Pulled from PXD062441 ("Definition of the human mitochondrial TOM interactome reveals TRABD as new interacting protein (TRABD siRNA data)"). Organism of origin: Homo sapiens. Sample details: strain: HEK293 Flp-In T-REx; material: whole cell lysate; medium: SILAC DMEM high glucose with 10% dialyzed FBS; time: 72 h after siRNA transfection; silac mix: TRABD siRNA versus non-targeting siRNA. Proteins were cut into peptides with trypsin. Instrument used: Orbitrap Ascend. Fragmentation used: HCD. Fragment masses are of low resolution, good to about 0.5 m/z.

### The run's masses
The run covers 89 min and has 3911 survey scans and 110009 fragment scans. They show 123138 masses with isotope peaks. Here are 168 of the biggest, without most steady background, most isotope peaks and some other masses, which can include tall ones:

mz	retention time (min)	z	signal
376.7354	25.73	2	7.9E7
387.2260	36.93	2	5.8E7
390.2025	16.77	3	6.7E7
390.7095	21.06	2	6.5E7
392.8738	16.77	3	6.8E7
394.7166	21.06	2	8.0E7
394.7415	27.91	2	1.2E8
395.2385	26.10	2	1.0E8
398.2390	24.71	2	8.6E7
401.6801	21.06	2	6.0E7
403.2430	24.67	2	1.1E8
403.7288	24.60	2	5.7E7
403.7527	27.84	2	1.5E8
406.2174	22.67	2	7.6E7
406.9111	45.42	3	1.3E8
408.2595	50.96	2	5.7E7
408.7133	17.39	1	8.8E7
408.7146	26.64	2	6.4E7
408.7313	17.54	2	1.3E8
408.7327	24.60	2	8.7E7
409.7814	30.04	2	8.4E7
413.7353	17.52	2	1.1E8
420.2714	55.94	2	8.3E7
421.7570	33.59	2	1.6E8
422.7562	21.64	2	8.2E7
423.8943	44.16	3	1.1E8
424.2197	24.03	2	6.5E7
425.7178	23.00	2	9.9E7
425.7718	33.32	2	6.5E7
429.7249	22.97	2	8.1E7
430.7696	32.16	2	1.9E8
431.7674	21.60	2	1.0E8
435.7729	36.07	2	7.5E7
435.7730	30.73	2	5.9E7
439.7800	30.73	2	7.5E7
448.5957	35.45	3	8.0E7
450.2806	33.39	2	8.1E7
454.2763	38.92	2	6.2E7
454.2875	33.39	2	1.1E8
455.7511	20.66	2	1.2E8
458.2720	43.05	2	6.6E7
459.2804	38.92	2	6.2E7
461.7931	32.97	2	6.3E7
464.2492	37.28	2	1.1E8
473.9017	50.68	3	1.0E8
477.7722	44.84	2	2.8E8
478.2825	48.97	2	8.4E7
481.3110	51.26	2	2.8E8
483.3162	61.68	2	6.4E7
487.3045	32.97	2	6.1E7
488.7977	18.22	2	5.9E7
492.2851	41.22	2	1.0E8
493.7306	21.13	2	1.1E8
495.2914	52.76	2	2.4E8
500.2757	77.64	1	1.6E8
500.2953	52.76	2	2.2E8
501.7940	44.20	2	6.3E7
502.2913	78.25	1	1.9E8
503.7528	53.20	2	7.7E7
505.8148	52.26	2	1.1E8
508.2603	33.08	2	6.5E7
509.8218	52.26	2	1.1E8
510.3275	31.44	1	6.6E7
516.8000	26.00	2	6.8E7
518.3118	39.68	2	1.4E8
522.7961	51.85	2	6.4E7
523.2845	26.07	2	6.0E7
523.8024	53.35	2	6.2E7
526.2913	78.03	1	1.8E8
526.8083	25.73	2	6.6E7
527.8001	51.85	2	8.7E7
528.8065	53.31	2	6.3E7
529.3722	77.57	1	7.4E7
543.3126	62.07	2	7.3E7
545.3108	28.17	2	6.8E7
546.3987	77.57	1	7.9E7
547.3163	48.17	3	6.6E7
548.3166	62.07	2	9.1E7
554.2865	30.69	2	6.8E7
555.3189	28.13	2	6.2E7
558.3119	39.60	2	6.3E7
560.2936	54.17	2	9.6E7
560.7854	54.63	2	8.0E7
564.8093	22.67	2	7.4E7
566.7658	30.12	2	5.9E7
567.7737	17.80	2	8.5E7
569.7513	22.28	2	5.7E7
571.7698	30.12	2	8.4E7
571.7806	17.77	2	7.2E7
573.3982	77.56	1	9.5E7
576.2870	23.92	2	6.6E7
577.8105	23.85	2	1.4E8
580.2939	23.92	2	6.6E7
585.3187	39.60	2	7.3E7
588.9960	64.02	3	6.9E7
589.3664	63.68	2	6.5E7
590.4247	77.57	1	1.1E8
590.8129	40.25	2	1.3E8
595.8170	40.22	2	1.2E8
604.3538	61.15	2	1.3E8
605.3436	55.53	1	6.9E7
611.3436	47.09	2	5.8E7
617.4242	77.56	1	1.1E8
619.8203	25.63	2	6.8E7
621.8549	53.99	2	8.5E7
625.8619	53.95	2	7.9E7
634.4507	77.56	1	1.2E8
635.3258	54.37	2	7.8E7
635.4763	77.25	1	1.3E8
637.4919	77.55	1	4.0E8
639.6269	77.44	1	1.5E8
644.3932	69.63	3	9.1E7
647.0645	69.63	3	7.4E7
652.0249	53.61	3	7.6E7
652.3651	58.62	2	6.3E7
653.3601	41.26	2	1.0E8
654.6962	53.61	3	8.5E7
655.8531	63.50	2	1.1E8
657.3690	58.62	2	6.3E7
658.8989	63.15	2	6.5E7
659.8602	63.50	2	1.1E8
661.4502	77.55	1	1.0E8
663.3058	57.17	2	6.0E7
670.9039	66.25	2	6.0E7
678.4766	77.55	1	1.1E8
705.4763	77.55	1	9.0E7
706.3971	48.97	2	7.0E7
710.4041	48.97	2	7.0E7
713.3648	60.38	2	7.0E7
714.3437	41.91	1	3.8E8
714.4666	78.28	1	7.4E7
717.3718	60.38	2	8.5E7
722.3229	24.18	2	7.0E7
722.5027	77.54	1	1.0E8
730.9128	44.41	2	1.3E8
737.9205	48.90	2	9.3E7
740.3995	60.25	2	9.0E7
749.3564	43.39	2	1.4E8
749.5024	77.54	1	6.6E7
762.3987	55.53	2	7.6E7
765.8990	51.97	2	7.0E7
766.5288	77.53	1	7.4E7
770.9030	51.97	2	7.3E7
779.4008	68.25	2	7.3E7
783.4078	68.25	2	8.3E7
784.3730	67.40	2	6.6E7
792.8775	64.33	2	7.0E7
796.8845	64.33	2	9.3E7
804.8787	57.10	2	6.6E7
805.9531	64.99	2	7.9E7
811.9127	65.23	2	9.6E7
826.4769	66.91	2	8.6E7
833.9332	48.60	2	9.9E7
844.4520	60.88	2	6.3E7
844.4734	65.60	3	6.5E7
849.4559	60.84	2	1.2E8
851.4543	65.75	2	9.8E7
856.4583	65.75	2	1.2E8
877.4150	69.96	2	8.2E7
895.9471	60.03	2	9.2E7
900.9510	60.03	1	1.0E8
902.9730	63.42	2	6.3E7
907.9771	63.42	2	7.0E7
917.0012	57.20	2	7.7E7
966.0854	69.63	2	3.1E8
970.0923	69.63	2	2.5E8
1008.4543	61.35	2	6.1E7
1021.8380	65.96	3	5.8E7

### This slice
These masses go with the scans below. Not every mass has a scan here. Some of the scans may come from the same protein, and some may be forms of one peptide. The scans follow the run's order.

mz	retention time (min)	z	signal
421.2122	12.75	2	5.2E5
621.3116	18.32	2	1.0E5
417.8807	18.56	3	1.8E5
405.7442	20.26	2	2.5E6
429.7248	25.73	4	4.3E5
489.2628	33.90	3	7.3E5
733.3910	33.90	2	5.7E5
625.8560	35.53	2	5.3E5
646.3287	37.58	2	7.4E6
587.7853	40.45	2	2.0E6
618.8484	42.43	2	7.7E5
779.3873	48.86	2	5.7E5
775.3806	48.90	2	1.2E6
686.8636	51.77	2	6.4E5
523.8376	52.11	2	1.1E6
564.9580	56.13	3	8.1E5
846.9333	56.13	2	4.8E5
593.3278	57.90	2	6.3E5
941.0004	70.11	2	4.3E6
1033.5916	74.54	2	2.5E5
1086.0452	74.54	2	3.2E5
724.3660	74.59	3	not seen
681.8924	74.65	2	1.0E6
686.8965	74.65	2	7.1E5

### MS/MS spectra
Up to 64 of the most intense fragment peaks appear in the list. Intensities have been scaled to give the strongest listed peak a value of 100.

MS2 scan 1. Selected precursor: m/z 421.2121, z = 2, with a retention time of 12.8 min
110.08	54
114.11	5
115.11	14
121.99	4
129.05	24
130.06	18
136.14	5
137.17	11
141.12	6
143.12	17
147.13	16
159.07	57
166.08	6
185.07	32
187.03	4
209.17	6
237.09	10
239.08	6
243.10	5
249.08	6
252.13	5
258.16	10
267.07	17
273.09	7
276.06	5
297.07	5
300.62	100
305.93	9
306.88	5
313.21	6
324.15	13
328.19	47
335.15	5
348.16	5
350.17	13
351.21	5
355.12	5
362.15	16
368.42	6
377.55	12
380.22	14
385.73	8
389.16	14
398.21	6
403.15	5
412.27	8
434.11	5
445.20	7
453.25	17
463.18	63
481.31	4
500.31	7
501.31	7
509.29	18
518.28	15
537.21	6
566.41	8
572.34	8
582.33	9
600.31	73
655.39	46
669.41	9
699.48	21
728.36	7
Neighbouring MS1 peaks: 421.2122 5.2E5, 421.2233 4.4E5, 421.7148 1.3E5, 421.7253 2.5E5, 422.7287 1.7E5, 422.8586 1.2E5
Annotation: 185.07 = y1+, 463.18 = y3+, 600.31 = y4+, 300.62 = y4++, 699.48 = y5+, 350.17 = y5++, 385.73 = y6++, 143.12 = b2+, 445.20 = y3-H2O+, 582.33 = y4-H2O+, 115.11 = a2+, 110.08 = imm. H, 136.14 = imm. Y
Candidates, best first: {"AAVHYDR[Label:13C(6)15N(4)]": "secure, 99%"}
Protein: THO complex subunit 4 (ALYREF, Q86V81)

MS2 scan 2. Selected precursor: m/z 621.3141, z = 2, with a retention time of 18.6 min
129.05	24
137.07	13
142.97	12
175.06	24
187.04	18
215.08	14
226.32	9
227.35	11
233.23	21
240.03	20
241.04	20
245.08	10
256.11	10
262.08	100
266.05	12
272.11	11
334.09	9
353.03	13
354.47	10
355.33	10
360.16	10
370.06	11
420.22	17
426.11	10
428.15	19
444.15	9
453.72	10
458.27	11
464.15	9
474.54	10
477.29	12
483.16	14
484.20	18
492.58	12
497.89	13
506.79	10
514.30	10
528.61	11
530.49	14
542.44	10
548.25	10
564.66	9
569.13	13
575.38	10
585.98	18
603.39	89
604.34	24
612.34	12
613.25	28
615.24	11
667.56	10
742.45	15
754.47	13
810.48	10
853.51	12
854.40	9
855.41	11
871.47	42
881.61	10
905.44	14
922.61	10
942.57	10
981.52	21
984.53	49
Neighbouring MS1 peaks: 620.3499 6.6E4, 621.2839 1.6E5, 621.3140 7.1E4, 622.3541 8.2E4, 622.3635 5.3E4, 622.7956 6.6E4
Annotation: 175.06 = y1+, 530.49 = y4+, 667.56 = y5+, 754.47 = y6+, 855.41 = y7+, 942.57 = y8+, 575.38 = b6+, 272.11 = a3+, 612.34 = parent-H2O++
Candidates, best first: {"LDASTSHQNLR": "secure, 99%"}
Protein: Fibronectin type III and SPRY domain-containing protein 1 (FSD1, Q9BTV5)

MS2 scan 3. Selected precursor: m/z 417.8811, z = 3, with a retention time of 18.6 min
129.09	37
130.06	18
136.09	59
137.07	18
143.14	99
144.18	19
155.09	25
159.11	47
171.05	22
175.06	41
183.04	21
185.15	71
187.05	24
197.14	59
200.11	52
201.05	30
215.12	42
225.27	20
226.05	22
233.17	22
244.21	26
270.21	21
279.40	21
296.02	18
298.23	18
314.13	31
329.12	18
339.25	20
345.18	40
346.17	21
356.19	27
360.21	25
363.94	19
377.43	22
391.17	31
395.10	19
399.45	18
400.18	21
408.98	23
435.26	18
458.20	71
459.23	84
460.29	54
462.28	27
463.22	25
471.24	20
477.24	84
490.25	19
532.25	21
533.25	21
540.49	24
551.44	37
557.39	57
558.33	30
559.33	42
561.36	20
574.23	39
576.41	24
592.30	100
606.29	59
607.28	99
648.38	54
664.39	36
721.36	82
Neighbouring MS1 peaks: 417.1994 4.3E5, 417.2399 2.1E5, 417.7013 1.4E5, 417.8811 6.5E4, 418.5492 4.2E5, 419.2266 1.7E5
Annotation: no assignments
Candidates, best first: no confident match

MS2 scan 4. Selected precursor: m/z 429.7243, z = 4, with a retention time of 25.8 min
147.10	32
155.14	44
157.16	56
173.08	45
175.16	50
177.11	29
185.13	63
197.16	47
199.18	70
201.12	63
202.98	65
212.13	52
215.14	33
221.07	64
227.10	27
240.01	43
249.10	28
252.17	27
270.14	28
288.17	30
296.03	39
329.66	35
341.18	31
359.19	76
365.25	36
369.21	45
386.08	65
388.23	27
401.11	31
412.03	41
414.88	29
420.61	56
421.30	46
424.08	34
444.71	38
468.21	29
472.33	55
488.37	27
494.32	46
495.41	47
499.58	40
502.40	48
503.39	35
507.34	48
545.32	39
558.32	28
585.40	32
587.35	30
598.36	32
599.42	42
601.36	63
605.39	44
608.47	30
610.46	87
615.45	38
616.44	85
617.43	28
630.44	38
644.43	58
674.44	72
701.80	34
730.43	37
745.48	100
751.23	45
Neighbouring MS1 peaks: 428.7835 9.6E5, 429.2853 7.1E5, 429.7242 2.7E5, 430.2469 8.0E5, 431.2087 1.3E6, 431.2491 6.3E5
Annotation: 155.14 = y1+, 212.13 = y2+, 507.34 = y5+, 751.23 = y7+, 558.32 = y10++, 644.43 = y12++, 701.80 = y13++, 745.48 = y14++, 227.10 = b2+, 601.36 = b6+, 605.39 = b11++, 199.18 = a2+
Candidates, best first: {"LLSDATVEK[Label:13C(6)15N(2)]DESHAGK[Label:13C(6)15N(2)]": "secure, 99%"}
Protein: Protein FAM50A (FAM50A, Q14320)

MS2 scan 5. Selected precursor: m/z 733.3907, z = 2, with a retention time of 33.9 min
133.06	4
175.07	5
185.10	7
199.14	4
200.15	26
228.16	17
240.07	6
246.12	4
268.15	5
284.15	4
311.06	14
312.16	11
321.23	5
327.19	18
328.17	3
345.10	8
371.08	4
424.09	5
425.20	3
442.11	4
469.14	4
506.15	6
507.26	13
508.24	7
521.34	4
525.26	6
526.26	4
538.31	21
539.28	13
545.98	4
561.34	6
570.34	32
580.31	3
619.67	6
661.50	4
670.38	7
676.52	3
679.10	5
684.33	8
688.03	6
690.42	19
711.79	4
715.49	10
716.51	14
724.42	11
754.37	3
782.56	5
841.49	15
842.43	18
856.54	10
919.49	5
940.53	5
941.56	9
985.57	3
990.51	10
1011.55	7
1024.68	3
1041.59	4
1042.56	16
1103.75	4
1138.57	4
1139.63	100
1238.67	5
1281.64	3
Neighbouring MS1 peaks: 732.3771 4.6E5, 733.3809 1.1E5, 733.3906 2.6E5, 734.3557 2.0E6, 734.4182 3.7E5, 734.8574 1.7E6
Annotation: 185.10 = y1+, 321.23 = y2+, 507.26 = y4+, 670.38 = y5+, 856.54 = y7+, 985.57 = y8+, 1042.56 = y9+, 1139.63 = y10+, 570.34 = y10++, 1238.67 = y11+, 676.52 = y12++, 228.16 = b2+, 327.19 = b3+, 1281.64 = b12+, 1024.68 = y9-H2O+, 941.56 = b9-H2O+, 200.15 = a2+, 724.42 = parent-H2O++
Candidates, best first: {"NLVPGESVYGEK[Label:13C(6)15N(2)]R[Label:13C(6)15N(4)]": "secure, 99%"}
Protein: rRNA 2'-O-methyltransferase fibrillarin (FBL, P22087)

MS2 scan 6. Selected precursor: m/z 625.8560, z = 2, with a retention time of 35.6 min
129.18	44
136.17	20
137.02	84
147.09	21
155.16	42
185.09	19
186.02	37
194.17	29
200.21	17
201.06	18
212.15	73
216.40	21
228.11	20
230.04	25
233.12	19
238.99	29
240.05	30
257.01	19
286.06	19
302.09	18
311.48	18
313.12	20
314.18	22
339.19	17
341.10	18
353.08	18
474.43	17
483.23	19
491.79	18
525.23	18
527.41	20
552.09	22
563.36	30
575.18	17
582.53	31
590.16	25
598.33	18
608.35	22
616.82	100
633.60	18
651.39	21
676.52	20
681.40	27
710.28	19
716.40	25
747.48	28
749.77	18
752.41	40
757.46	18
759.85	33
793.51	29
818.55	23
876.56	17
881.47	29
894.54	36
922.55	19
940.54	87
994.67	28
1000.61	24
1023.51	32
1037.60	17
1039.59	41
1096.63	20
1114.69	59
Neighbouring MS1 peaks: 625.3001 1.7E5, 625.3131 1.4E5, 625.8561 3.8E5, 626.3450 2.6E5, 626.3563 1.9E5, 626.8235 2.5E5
Annotation: 155.16 = y1+, 212.15 = y2+, 1000.61 = y10+, 1114.69 = y12+, 194.17 = b2+, 793.51 = b9+, 940.54 = b10+, 1039.59 = b11+, 1096.63 = b12+, 233.12 = b3-H2O+, 922.55 = b10-H2O+, 616.82 = parent-H2O++
Candidates, best first: {"K[Label:13C(6)15N(2)]GGPGSTLSFVGK[Label:13C(6)15N(2)]": "secure, 99%"}
Protein: Telomerase RNA component interacting RNase (TRIR, Q9BQ61)

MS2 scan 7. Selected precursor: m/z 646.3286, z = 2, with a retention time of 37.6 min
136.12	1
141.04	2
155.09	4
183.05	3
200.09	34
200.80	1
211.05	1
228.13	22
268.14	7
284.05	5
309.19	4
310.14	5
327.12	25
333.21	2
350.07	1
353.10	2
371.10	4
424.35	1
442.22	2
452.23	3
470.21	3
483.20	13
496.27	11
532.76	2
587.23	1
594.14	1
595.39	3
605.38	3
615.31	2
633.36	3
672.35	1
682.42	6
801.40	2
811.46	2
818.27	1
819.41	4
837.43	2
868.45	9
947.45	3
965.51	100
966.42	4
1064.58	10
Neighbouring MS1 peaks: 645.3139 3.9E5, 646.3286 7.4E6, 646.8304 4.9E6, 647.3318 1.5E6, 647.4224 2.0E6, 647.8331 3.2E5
Against scan 5, this peptide measures about 174.12 Da lighter. Shared peaks include scan 5's b2+ and b3+. Moved by the same mass: that scan's y4+ to 333.21 (y3+ here), y5+ to 496.27 (y4+ here), y7+ to 682.42 (y6+ here), y8+ to 811.46 (y7+ here), y9+ to 868.45 (y8+ here).
Annotation: 333.21 = y3+, 496.27 = y4+, 595.39 = y5+, 682.42 = y6+, 811.46 = y7+, 868.45 = y8+, 965.51 = y9+, 483.20 = y9++, 1064.58 = y10+, 532.76 = y10++, 228.13 = b2+, 327.12 = b3+, 947.45 = y9-H2O+, 309.19 = b3-H2O+, 310.14 = b3-NH3+, 200.09 = a2+, 136.12 = imm. Y, 966.42 = y9+ isotope
Candidates, best first: {"NLVPGESVYGEK": "secure, 99%"}
Protein: rRNA 2'-O-methyltransferase fibrillarin (FBL, P22087)

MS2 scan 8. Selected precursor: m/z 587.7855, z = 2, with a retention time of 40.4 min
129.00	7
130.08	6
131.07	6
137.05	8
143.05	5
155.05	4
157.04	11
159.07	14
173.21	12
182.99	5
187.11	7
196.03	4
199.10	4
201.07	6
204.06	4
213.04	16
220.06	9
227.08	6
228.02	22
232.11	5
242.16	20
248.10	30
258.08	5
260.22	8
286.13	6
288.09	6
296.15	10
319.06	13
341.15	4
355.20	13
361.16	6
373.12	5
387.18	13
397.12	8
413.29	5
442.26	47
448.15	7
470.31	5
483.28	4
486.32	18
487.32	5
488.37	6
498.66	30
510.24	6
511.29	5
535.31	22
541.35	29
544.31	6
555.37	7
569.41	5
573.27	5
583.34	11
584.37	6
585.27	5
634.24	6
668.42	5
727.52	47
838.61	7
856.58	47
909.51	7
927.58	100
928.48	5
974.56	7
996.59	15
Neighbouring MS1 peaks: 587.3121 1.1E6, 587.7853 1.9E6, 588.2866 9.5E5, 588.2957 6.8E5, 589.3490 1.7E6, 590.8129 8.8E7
Annotation: 155.05 = y1+, 242.16 = y2+, 355.20 = y3+, 442.26 = y4+, 541.35 = y5+, 727.52 = y6+, 856.58 = y7+, 927.58 = y8+, 544.31 = y9++, 248.10 = b2+, 319.06 = b3+, 448.15 = b4+, 634.24 = b5+, 137.05 = y1-H2O+, 838.61 = y7-H2O+, 909.51 = y8-H2O+, 535.31 = y9-H2O++, 220.06 = a2+, 159.07 = imm. W, 928.48 = y8+ isotope
Candidates, best first: {"SC[Carbamidomethyl]AEWVSLSK[Label:13C(6)15N(2)]": "secure, 99%"}
Protein: ATP synthase peripheral stalk subunit d, mitochondrial (ATP5PD, O75947)

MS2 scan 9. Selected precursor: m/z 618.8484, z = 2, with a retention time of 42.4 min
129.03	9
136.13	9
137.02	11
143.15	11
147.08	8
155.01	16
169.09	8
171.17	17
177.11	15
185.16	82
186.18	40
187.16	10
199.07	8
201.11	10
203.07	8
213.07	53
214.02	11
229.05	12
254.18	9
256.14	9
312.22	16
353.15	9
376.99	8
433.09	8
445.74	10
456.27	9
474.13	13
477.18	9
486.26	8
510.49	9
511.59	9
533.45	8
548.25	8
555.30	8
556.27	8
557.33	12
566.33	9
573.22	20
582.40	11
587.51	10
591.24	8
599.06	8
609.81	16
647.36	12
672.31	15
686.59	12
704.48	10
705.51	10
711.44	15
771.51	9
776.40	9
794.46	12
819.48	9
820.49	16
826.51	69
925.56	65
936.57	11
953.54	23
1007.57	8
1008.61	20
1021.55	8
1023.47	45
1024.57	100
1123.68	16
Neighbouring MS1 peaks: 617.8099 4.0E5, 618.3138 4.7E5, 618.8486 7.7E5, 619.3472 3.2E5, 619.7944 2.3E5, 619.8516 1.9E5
Annotation: 254.18 = y2+, 582.40 = y5+, 711.44 = y6+, 826.51 = y7+, 925.56 = y8+, 1024.57 = y9+, 1123.68 = y10+, 213.07 = b2+, 312.22 = b3+, 1007.57 = y9-NH3+, 185.16 = a2+, 609.81 = parent-H2O++
Candidates, best first: {"LVVVDENDVVK[Label:13C(6)15N(2)]": "secure, 99%"}
Protein: 5'-AMP-activated protein kinase subunit gamma-1 (PRKAG1, P54619)

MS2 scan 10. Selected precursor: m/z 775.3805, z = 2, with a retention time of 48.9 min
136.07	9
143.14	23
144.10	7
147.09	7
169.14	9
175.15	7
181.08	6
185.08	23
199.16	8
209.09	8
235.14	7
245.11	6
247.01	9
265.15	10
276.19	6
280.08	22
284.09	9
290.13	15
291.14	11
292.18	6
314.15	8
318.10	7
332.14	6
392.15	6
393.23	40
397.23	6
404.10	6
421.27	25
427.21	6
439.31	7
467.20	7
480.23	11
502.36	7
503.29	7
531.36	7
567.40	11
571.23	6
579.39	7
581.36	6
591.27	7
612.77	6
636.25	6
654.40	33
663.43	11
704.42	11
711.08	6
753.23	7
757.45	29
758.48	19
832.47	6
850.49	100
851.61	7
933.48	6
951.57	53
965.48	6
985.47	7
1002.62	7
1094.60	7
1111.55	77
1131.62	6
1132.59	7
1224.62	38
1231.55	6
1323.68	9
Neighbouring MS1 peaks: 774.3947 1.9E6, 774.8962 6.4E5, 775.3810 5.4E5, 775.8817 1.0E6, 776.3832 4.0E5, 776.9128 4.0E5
Annotation: 147.09 = y1+, 276.19 = y2+, 480.23 = y4+, 567.40 = y5+, 654.40 = y6+, 850.49 = y8+, 951.57 = y9+, 1111.55 = y10+, 1224.62 = y11+, 612.77 = y11++, 1323.68 = y12+, 711.08 = y13++, 439.31 = b4+, 636.25 = y6-H2O+, 832.47 = y8-H2O+, 933.48 = y9-H2O+, 1094.60 = y10-NH3+, 209.09 = b2-H2O+, 421.27 = b4-H2O+, 581.36 = b5-H2O+, 965.48 = b9-H2O+, 199.16 = a2+, 851.61 = y8+ isotope
Candidates, best first: {"EPVIC[Carbamidomethyl]TPVSSGFEK": "secure, 99%"}
Protein: Gem-associated protein 5 (GEMIN5, Q8TEQ6)

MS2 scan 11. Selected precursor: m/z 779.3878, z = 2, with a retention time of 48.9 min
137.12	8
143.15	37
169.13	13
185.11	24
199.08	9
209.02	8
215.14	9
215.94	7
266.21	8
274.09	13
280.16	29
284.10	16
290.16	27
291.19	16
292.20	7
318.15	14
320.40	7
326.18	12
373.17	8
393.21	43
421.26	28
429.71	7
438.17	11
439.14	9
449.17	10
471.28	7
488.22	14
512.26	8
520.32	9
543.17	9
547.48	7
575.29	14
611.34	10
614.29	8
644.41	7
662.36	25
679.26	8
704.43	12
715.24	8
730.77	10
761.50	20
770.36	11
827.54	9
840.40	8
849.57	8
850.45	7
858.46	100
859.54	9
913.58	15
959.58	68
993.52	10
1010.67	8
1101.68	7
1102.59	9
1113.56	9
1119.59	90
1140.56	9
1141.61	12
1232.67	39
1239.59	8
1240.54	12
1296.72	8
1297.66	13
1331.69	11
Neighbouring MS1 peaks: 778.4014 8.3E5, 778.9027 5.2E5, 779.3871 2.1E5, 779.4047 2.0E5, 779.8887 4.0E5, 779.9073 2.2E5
Against scan 10, the neutral mass is about 8.01 Da heavier. Shifted by that mass: scan 10's y2+ to 284.10, y4+ to 488.22, y5+ to 575.29, y6+ to 662.36, y8+ to 858.46.
Annotation: 284.10 = y2+, 488.22 = y4+, 575.29 = y5+, 662.36 = y6+, 761.50 = y7+, 858.46 = y8+, 429.71 = y8++, 959.58 = y9+, 1119.59 = y10+, 1232.67 = y11+, 1331.69 = y12+, 715.24 = y13++, 326.18 = b3+, 137.12 = y1-H2O+, 266.21 = y2-H2O+, 644.41 = y6-H2O+, 840.40 = y8-H2O+, 1101.68 = y10-H2O+, 209.02 = b2-H2O+, 421.26 = b4-H2O+, 199.08 = a2+, 770.36 = parent-H2O++, 859.54 = y8+ isotope
Candidates, best first: {"EPVIC[Carbamidomethyl]TPVSSGFEK[Label:13C(6)15N(2)]": "secure, 99%"}
Protein: Gem-associated protein 5 (GEMIN5, Q8TEQ6)

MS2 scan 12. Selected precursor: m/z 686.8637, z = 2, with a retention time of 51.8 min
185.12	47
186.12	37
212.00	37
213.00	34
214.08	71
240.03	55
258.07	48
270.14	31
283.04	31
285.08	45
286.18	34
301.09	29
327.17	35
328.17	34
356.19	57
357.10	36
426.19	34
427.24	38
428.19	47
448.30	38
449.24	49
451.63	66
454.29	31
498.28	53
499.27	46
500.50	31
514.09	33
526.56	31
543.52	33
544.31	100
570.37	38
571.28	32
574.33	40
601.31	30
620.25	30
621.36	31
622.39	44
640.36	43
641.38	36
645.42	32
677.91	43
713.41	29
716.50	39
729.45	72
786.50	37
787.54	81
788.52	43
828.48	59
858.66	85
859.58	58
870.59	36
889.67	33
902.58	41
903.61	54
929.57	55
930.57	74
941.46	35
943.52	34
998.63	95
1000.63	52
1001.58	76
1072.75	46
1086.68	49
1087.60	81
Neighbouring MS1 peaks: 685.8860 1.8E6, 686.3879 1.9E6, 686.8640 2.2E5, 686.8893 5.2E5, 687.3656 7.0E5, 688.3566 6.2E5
Annotation: 729.45 = y6+, 828.48 = y7+, 941.46 = y8+, 998.63 = y9+, 1087.60 = b11+, 677.91 = parent-H2O++
Candidates, best first: {"SSTVGLVTLNDMK[Label:13C(6)15N(2)]": "secure, 99%"}
Protein: Protein FAM50A (FAM50A, Q14320) (or a close relative)

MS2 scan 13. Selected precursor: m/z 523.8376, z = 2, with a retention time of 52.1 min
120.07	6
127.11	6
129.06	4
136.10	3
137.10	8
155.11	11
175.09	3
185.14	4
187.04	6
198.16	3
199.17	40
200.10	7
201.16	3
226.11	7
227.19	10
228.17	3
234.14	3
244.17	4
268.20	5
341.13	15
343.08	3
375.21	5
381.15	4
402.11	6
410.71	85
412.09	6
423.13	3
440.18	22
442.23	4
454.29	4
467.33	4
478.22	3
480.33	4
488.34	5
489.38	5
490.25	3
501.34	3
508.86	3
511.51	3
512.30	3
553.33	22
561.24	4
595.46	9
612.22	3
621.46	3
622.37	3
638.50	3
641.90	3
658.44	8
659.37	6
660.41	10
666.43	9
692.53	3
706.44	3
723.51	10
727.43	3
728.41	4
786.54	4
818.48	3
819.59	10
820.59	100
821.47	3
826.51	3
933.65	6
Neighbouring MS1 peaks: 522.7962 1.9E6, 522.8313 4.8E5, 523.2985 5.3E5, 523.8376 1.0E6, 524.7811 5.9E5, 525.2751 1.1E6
Annotation: 155.11 = y1+, 268.20 = y2+, 480.33 = y4+, 595.46 = y5+, 723.51 = y6+, 820.59 = y7+, 410.71 = y7++, 933.65 = y8+, 467.33 = y8++, 227.19 = b2+, 666.43 = b6+, 137.10 = y1-H2O+, 706.44 = y6-NH3+, 199.17 = a2+, 821.47 = y7+ isotope
Candidates, best first: {"ILPQDVILK[Label:13C(6)15N(2)]": "secure, 99%"}
Protein: Probable ATP-dependent RNA helicase DDX27 (DDX27, Q96GQ7)

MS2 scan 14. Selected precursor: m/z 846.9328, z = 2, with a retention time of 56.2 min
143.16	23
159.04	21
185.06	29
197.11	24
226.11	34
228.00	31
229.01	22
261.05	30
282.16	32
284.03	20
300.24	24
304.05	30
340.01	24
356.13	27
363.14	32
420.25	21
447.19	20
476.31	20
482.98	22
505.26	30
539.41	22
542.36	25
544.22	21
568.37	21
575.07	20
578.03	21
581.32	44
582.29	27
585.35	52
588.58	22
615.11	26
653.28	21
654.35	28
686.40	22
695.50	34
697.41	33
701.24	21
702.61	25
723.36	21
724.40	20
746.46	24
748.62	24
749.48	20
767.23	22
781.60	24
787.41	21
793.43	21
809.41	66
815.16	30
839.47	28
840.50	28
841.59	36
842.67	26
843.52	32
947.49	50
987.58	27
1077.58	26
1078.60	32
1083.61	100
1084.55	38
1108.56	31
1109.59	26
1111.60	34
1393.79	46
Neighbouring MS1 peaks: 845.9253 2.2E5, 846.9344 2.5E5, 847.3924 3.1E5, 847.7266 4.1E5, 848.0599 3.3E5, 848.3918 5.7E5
Annotation: 585.35 = y5+, 947.49 = y8+, 1393.79 = y11+, 697.41 = y11++, 300.24 = b2+, 746.46 = b5+, 843.52 = b6+, 1108.56 = b8+, 781.60 = b12++, 568.37 = y5-NH3+, 282.16 = b2-H2O+, 542.36 = b4-H2O+, 159.04 = imm. W, 1109.59 = b8+ isotope
Candidates, best first: {"K[Label:13C(6)15N(2)]YPYWPHQPIENL": "secure, 99%"}
Protein: ATP synthase peripheral stalk subunit d, mitochondrial (ATP5PD, O75947)

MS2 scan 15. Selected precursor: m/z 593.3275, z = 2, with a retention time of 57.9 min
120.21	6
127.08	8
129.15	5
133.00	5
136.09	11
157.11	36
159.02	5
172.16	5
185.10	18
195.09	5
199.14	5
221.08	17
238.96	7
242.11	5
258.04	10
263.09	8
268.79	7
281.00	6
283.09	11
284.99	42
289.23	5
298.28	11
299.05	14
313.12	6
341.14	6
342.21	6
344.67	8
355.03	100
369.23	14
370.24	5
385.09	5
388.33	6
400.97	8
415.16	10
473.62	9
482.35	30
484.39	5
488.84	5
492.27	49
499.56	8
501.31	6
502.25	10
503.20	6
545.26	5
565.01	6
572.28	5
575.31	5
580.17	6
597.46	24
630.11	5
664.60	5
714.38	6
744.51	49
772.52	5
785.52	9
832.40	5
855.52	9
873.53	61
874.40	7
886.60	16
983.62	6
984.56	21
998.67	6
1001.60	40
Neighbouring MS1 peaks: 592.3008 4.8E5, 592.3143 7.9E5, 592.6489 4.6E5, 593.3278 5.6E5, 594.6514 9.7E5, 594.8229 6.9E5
Annotation: 298.28 = y2+, 369.23 = y3+, 482.35 = y4+, 597.46 = y5+, 744.51 = y6+, 873.53 = y7+, 1001.60 = y8+, 313.12 = b3+, 855.52 = y7-H2O+, 572.28 = b5-NH3+, 157.11 = a2+, 185.10 = y1+ or b2+, 984.56 = b9-NH3+ or y8-NH3+, 120.21 = imm. F, 874.40 = y7+ isotope
Candidates, best first: {"ALQEFDLALR[Label:13C(6)15N(4)]": "secure, 99%"}
Protein: Probable ATP-dependent RNA helicase DDX27 (DDX27, Q96GQ7)

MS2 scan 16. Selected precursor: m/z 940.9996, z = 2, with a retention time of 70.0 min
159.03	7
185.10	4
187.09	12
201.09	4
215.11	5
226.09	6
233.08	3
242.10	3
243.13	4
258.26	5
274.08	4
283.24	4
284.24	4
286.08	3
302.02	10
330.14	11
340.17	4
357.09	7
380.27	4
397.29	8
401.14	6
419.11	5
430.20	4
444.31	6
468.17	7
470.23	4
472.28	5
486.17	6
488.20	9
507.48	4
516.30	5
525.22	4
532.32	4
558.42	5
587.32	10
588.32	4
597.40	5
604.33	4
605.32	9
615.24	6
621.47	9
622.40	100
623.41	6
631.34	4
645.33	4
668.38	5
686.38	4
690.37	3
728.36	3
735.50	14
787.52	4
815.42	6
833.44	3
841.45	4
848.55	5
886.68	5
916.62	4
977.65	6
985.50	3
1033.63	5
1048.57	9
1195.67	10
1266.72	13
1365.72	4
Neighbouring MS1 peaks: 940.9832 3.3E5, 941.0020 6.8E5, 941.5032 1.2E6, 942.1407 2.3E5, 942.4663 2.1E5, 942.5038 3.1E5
Annotation: 283.24 = y2+, 397.29 = y3+, 525.22 = y4+, 622.40 = y5+, 735.50 = y6+, 848.55 = y7+, 977.65 = y8+, 1048.57 = y9+, 1195.67 = y10+, 1266.72 = y11+, 1365.72 = y12+, 215.11 = b2+, 330.14 = b3+, 516.30 = b4+, 615.24 = b5+, 686.38 = b6+, 833.44 = b7+, 1033.63 = b9+, 380.27 = y3-NH3+, 604.33 = y5-H2O+, 605.32 = y5-NH3+, 597.40 = b5-H2O+, 668.38 = b6-H2O+, 815.42 = b7-H2O+, 187.09 = a2+, 488.20 = a4+, 587.32 = a5+, 159.03 = imm. W, 623.41 = y5+ isotope
Candidates, best first: {"TIDWVAFAEIIPQNQK[Label:13C(6)15N(2)]": "secure, 99%"}
Protein: ATP synthase peripheral stalk subunit d, mitochondrial (ATP5PD, O75947)

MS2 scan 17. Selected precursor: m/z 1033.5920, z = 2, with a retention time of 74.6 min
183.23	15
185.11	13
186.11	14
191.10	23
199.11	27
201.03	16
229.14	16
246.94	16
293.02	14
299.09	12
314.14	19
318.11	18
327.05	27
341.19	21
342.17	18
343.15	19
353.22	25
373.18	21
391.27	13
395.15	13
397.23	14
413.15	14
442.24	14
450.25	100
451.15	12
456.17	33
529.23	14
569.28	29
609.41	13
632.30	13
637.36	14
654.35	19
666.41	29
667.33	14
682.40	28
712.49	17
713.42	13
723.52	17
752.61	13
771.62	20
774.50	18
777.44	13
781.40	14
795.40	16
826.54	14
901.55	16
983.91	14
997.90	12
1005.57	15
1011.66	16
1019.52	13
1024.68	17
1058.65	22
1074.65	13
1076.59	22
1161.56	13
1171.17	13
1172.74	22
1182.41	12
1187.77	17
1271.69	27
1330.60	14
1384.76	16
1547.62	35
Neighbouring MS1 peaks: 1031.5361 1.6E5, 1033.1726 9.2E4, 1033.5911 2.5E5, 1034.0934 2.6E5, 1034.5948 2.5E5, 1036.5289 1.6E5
Annotation: 353.22 = y3+, 450.25 = y4+, 1058.65 = y9+, 1172.74 = y10+, 1271.69 = y11+, 1384.76 = y12+, 327.05 = b2+, 456.17 = b3+, 569.28 = b4+, 682.40 = b5+, 795.40 = b6+, 777.44 = b6-H2O+, 299.09 = a2+, 654.35 = a5+, 1024.68 = parent-H2O++, 451.15 = y4+ isotope
Candidates, best first: {"YYELLLVNPIWLVPPTK[Label:13C(6)15N(2)]": "secure, 99%"}
Protein: Chloride channel CLIC-like protein 1 (CLCC1, Q96S66)

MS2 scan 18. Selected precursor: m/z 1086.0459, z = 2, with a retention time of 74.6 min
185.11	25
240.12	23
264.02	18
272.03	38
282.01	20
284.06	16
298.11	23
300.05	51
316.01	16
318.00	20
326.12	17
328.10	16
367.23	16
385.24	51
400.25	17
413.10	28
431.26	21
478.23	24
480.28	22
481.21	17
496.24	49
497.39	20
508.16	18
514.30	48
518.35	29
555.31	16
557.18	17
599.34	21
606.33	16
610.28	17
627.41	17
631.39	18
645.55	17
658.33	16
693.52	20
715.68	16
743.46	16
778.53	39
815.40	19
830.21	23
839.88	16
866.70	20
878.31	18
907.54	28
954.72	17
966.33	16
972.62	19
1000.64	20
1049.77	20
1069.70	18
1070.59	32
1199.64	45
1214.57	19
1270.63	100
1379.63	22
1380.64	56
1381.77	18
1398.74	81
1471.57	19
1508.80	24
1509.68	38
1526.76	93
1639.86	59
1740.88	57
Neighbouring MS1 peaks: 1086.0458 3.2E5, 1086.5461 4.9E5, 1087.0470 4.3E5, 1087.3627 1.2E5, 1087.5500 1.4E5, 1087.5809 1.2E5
Annotation: 185.11 = y1+, 518.35 = y4+, 631.39 = y5+, 778.53 = y6+, 907.54 = y7+, 1070.59 = y8+, 1199.64 = y9+, 1270.63 = y10+, 1398.74 = y11+, 1526.76 = y12+, 1639.86 = y13+, 1740.88 = y14+, 972.62 = b9+, 1508.80 = y12-H2O+, 514.30 = b5-H2O+, 627.41 = b6-H2O+, 431.26 = b4+ or y3+
Candidates, best first: {"ESTITLQQAEYEFLSFVR[Label:13C(6)15N(4)]": "secure, 99%"}
Protein: Oligoribonuclease, mitochondrial (REXO2, Q9Y3B8)

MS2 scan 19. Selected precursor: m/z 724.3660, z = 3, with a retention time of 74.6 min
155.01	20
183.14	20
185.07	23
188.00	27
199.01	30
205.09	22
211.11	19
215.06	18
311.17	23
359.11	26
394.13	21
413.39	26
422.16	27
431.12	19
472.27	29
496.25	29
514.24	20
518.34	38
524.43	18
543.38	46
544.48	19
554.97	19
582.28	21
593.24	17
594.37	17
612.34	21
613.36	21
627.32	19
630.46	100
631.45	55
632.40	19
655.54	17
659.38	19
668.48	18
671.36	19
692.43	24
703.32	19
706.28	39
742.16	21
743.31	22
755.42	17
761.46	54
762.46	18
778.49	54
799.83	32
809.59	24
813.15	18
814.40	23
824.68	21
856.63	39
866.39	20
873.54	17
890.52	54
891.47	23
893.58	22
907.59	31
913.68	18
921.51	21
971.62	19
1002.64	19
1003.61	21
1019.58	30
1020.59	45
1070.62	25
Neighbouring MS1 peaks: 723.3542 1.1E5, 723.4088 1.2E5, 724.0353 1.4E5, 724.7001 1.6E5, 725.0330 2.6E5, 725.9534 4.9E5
Same neutral mass as scan 18, at another charge and at about the same time. The peaks in common include that scan's y1+, y4+, y5+, y6+, y7+ and y8+.
Annotation: 185.07 = y1+, 518.34 = y4+, 631.45 = y5+, 778.49 = y6+, 907.59 = y7+, 1070.62 = y8+, 761.46 = y6-NH3+, 890.52 = y7-NH3+, 873.54 = a8+, 632.40 = y5+ isotope, 762.46 = y6-NH3+ isotope, 891.47 = y7-NH3+ isotope
Candidates, best first: {"ESTITLQQAEYEFLSFVR[Label:13C(6)15N(4)]": "probable, 90%", "GNGPLPLGGSGLMEEMSALLAR selected as M+1": "outside chance, 5%"}
Protein: Oligoribonuclease, mitochondrial (REXO2, Q9Y3B8)

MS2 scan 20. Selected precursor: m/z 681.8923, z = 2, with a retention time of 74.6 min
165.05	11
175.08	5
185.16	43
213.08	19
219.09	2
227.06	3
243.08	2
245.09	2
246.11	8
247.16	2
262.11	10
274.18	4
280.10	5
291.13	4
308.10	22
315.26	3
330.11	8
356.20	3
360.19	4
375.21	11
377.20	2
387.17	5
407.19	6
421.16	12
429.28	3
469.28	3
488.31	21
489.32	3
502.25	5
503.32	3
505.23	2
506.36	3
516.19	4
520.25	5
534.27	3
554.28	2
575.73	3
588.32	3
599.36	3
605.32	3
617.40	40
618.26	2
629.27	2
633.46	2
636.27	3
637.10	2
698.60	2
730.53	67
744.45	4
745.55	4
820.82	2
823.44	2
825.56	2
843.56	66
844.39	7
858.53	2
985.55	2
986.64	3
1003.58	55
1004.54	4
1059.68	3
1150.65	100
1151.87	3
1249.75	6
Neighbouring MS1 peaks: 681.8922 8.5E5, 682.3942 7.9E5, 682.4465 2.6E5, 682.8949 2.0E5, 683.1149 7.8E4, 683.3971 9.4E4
Annotation: 175.08 = y1+, 262.11 = y2+, 375.21 = y3+, 488.31 = y4+, 617.40 = y5+, 730.53 = y6+, 843.56 = y7+, 1003.58 = y8+, 1150.65 = y9+, 1249.75 = y10+, 213.08 = b2+, 360.19 = b3+, 520.25 = b4+, 633.46 = b5+, 245.09 = y2-NH3+, 599.36 = y5-H2O+, 825.56 = y7-H2O+, 985.55 = y8-H2O+, 986.64 = y8-NH3+, 185.16 = a2+, 605.32 = a5+, 489.32 = y4+ isotope, 618.26 = y5+ isotope, 844.39 = y7+ isotope, 1004.54 = y8+ isotope
Candidates, best first: {"LVFC[Carbamidomethyl]LLELLSR": "secure, 99%"}
Protein: Gem-associated protein 5 (GEMIN5, Q8TEQ6)

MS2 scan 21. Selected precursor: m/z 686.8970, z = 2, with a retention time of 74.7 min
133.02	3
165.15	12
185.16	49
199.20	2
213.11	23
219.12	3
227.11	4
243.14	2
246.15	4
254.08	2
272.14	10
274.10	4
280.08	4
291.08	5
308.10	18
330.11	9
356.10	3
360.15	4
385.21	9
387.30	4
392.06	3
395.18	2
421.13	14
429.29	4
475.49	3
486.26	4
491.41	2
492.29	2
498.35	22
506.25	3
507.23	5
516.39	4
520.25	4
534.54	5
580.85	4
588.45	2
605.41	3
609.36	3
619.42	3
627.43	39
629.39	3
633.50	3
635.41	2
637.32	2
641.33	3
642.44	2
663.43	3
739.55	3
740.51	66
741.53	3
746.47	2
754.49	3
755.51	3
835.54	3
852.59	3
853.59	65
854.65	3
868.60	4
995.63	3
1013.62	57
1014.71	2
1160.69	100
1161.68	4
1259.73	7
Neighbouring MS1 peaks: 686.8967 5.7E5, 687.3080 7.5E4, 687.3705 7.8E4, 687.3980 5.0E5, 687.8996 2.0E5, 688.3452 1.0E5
Compared with scan 20, the neutral mass is about 10.01 Da heavier. Shared peaks include scan 20's b2+, b3+, b4+ and b5+. Moved by the same mass: that scan's y2+ to 272.14, y3+ to 385.21, y4+ to 498.35, y5+ to 627.43, y6+ to 740.51.
Annotation: 272.14 = y2+, 385.21 = y3+, 498.35 = y4+, 627.43 = y5+, 740.51 = y6+, 853.59 = y7+, 1013.62 = y8+, 1160.69 = y9+, 580.85 = y9++, 1259.73 = y10+, 213.11 = b2+, 360.15 = b3+, 520.25 = b4+, 633.50 = b5+, 746.47 = b6+, 254.08 = y2-H2O+, 609.36 = y5-H2O+, 835.54 = y7-H2O+, 995.63 = y8-H2O+, 605.41 = a5+, 185.16 = y1+ or a2+, 741.53 = y6+ isotope, 854.65 = y7+ isotope, 1014.71 = y8+ isotope, 1161.68 = y9+ isotope
Candidates, best first: {"LVFC[Carbamidomethyl]LLELLSR[Label:13C(6)15N(4)]": "secure, 99%"}
Protein: Gem-associated protein 5 (GEMIN5, Q8TEQ6)

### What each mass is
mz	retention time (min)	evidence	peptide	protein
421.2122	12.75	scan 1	AAVHYDR[Label:13C(6)15N(4)]	ALYREF
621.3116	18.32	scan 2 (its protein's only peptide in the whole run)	LDASTSHQNLR	FSD1 (rests on one peptide)
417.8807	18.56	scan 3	unlabelled	-
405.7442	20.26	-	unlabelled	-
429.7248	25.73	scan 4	LLSDATVEK[Label:13C(6)15N(2)]DESHAGK[Label:13C(6)15N(2)]	FAM50A
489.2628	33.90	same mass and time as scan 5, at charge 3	NLVPGESVYGEK[Label:13C(6)15N(2)]R[Label:13C(6)15N(4)]	FBL
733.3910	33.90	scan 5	NLVPGESVYGEK[Label:13C(6)15N(2)]R[Label:13C(6)15N(4)]	FBL
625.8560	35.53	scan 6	K[Label:13C(6)15N(2)]GGPGSTLSFVGK[Label:13C(6)15N(2)]	TRIR
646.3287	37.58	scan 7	NLVPGESVYGEK	FBL
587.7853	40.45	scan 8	SC[Carbamidomethyl]AEWVSLSK[Label:13C(6)15N(2)]	ATP5PD
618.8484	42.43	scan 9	LVVVDENDVVK[Label:13C(6)15N(2)]	PRKAG1
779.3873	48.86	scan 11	EPVIC[Carbamidomethyl]TPVSSGFEK[Label:13C(6)15N(2)]	GEMIN5
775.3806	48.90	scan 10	EPVIC[Carbamidomethyl]TPVSSGFEK	GEMIN5
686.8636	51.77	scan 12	SSTVGLVTLNDMK[Label:13C(6)15N(2)]	FAM50A (or a close relative)
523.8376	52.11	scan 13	ILPQDVILK[Label:13C(6)15N(2)]	DDX27
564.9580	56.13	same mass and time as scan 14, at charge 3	K[Label:13C(6)15N(2)]YPYWPHQPIENL	ATP5PD
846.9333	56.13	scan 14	K[Label:13C(6)15N(2)]YPYWPHQPIENL	ATP5PD
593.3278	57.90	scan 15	ALQEFDLALR[Label:13C(6)15N(4)]	DDX27
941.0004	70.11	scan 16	TIDWVAFAEIIPQNQK[Label:13C(6)15N(2)]	ATP5PD
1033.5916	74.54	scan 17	YYELLLVNPIWLVPPTK[Label:13C(6)15N(2)]	CLCC1
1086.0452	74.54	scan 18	ESTITLQQAEYEFLSFVR[Label:13C(6)15N(4)]	REXO2
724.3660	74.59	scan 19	ESTITLQQAEYEFLSFVR[Label:13C(6)15N(4)]	REXO2
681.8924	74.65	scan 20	LVFC[Carbamidomethyl]LLELLSR	GEMIN5
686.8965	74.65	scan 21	LVFC[Carbamidomethyl]LLELLSR[Label:13C(6)15N(4)]	GEMIN5

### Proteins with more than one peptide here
- Scans 4 and 12: 2 peptides of Protein FAM50A (FAM50A, Q14320). These scans cover residues 62-74 and 290-305 of its 339 residues. 1 of the peptides could also come from a close relative.
- Scans 5 and 7: 2 peptides of rRNA 2'-O-methyltransferase fibrillarin (FBL, P22087). These scans cover residues 110-122 of its 321 residues.
- Scans 8, 14 and 16: 3 peptides of ATP synthase peripheral stalk subunit d, mitochondrial (ATP5PD, O75947). These scans cover residues 10-25, 100-109 and 149-161 of its 161 residues.
- Scans 10, 11, 20 and 21: 2 peptides of Gem-associated protein 5 (GEMIN5, Q8TEQ6). These scans cover residues 802-815 and 1119-1129 of its 1508 residues.
- Scans 13 and 15: 2 peptides of Probable ATP-dependent RNA helicase DDX27 (DDX27, Q96GQ7). These scans cover residues 559-567 and 636-645 of its 765 residues.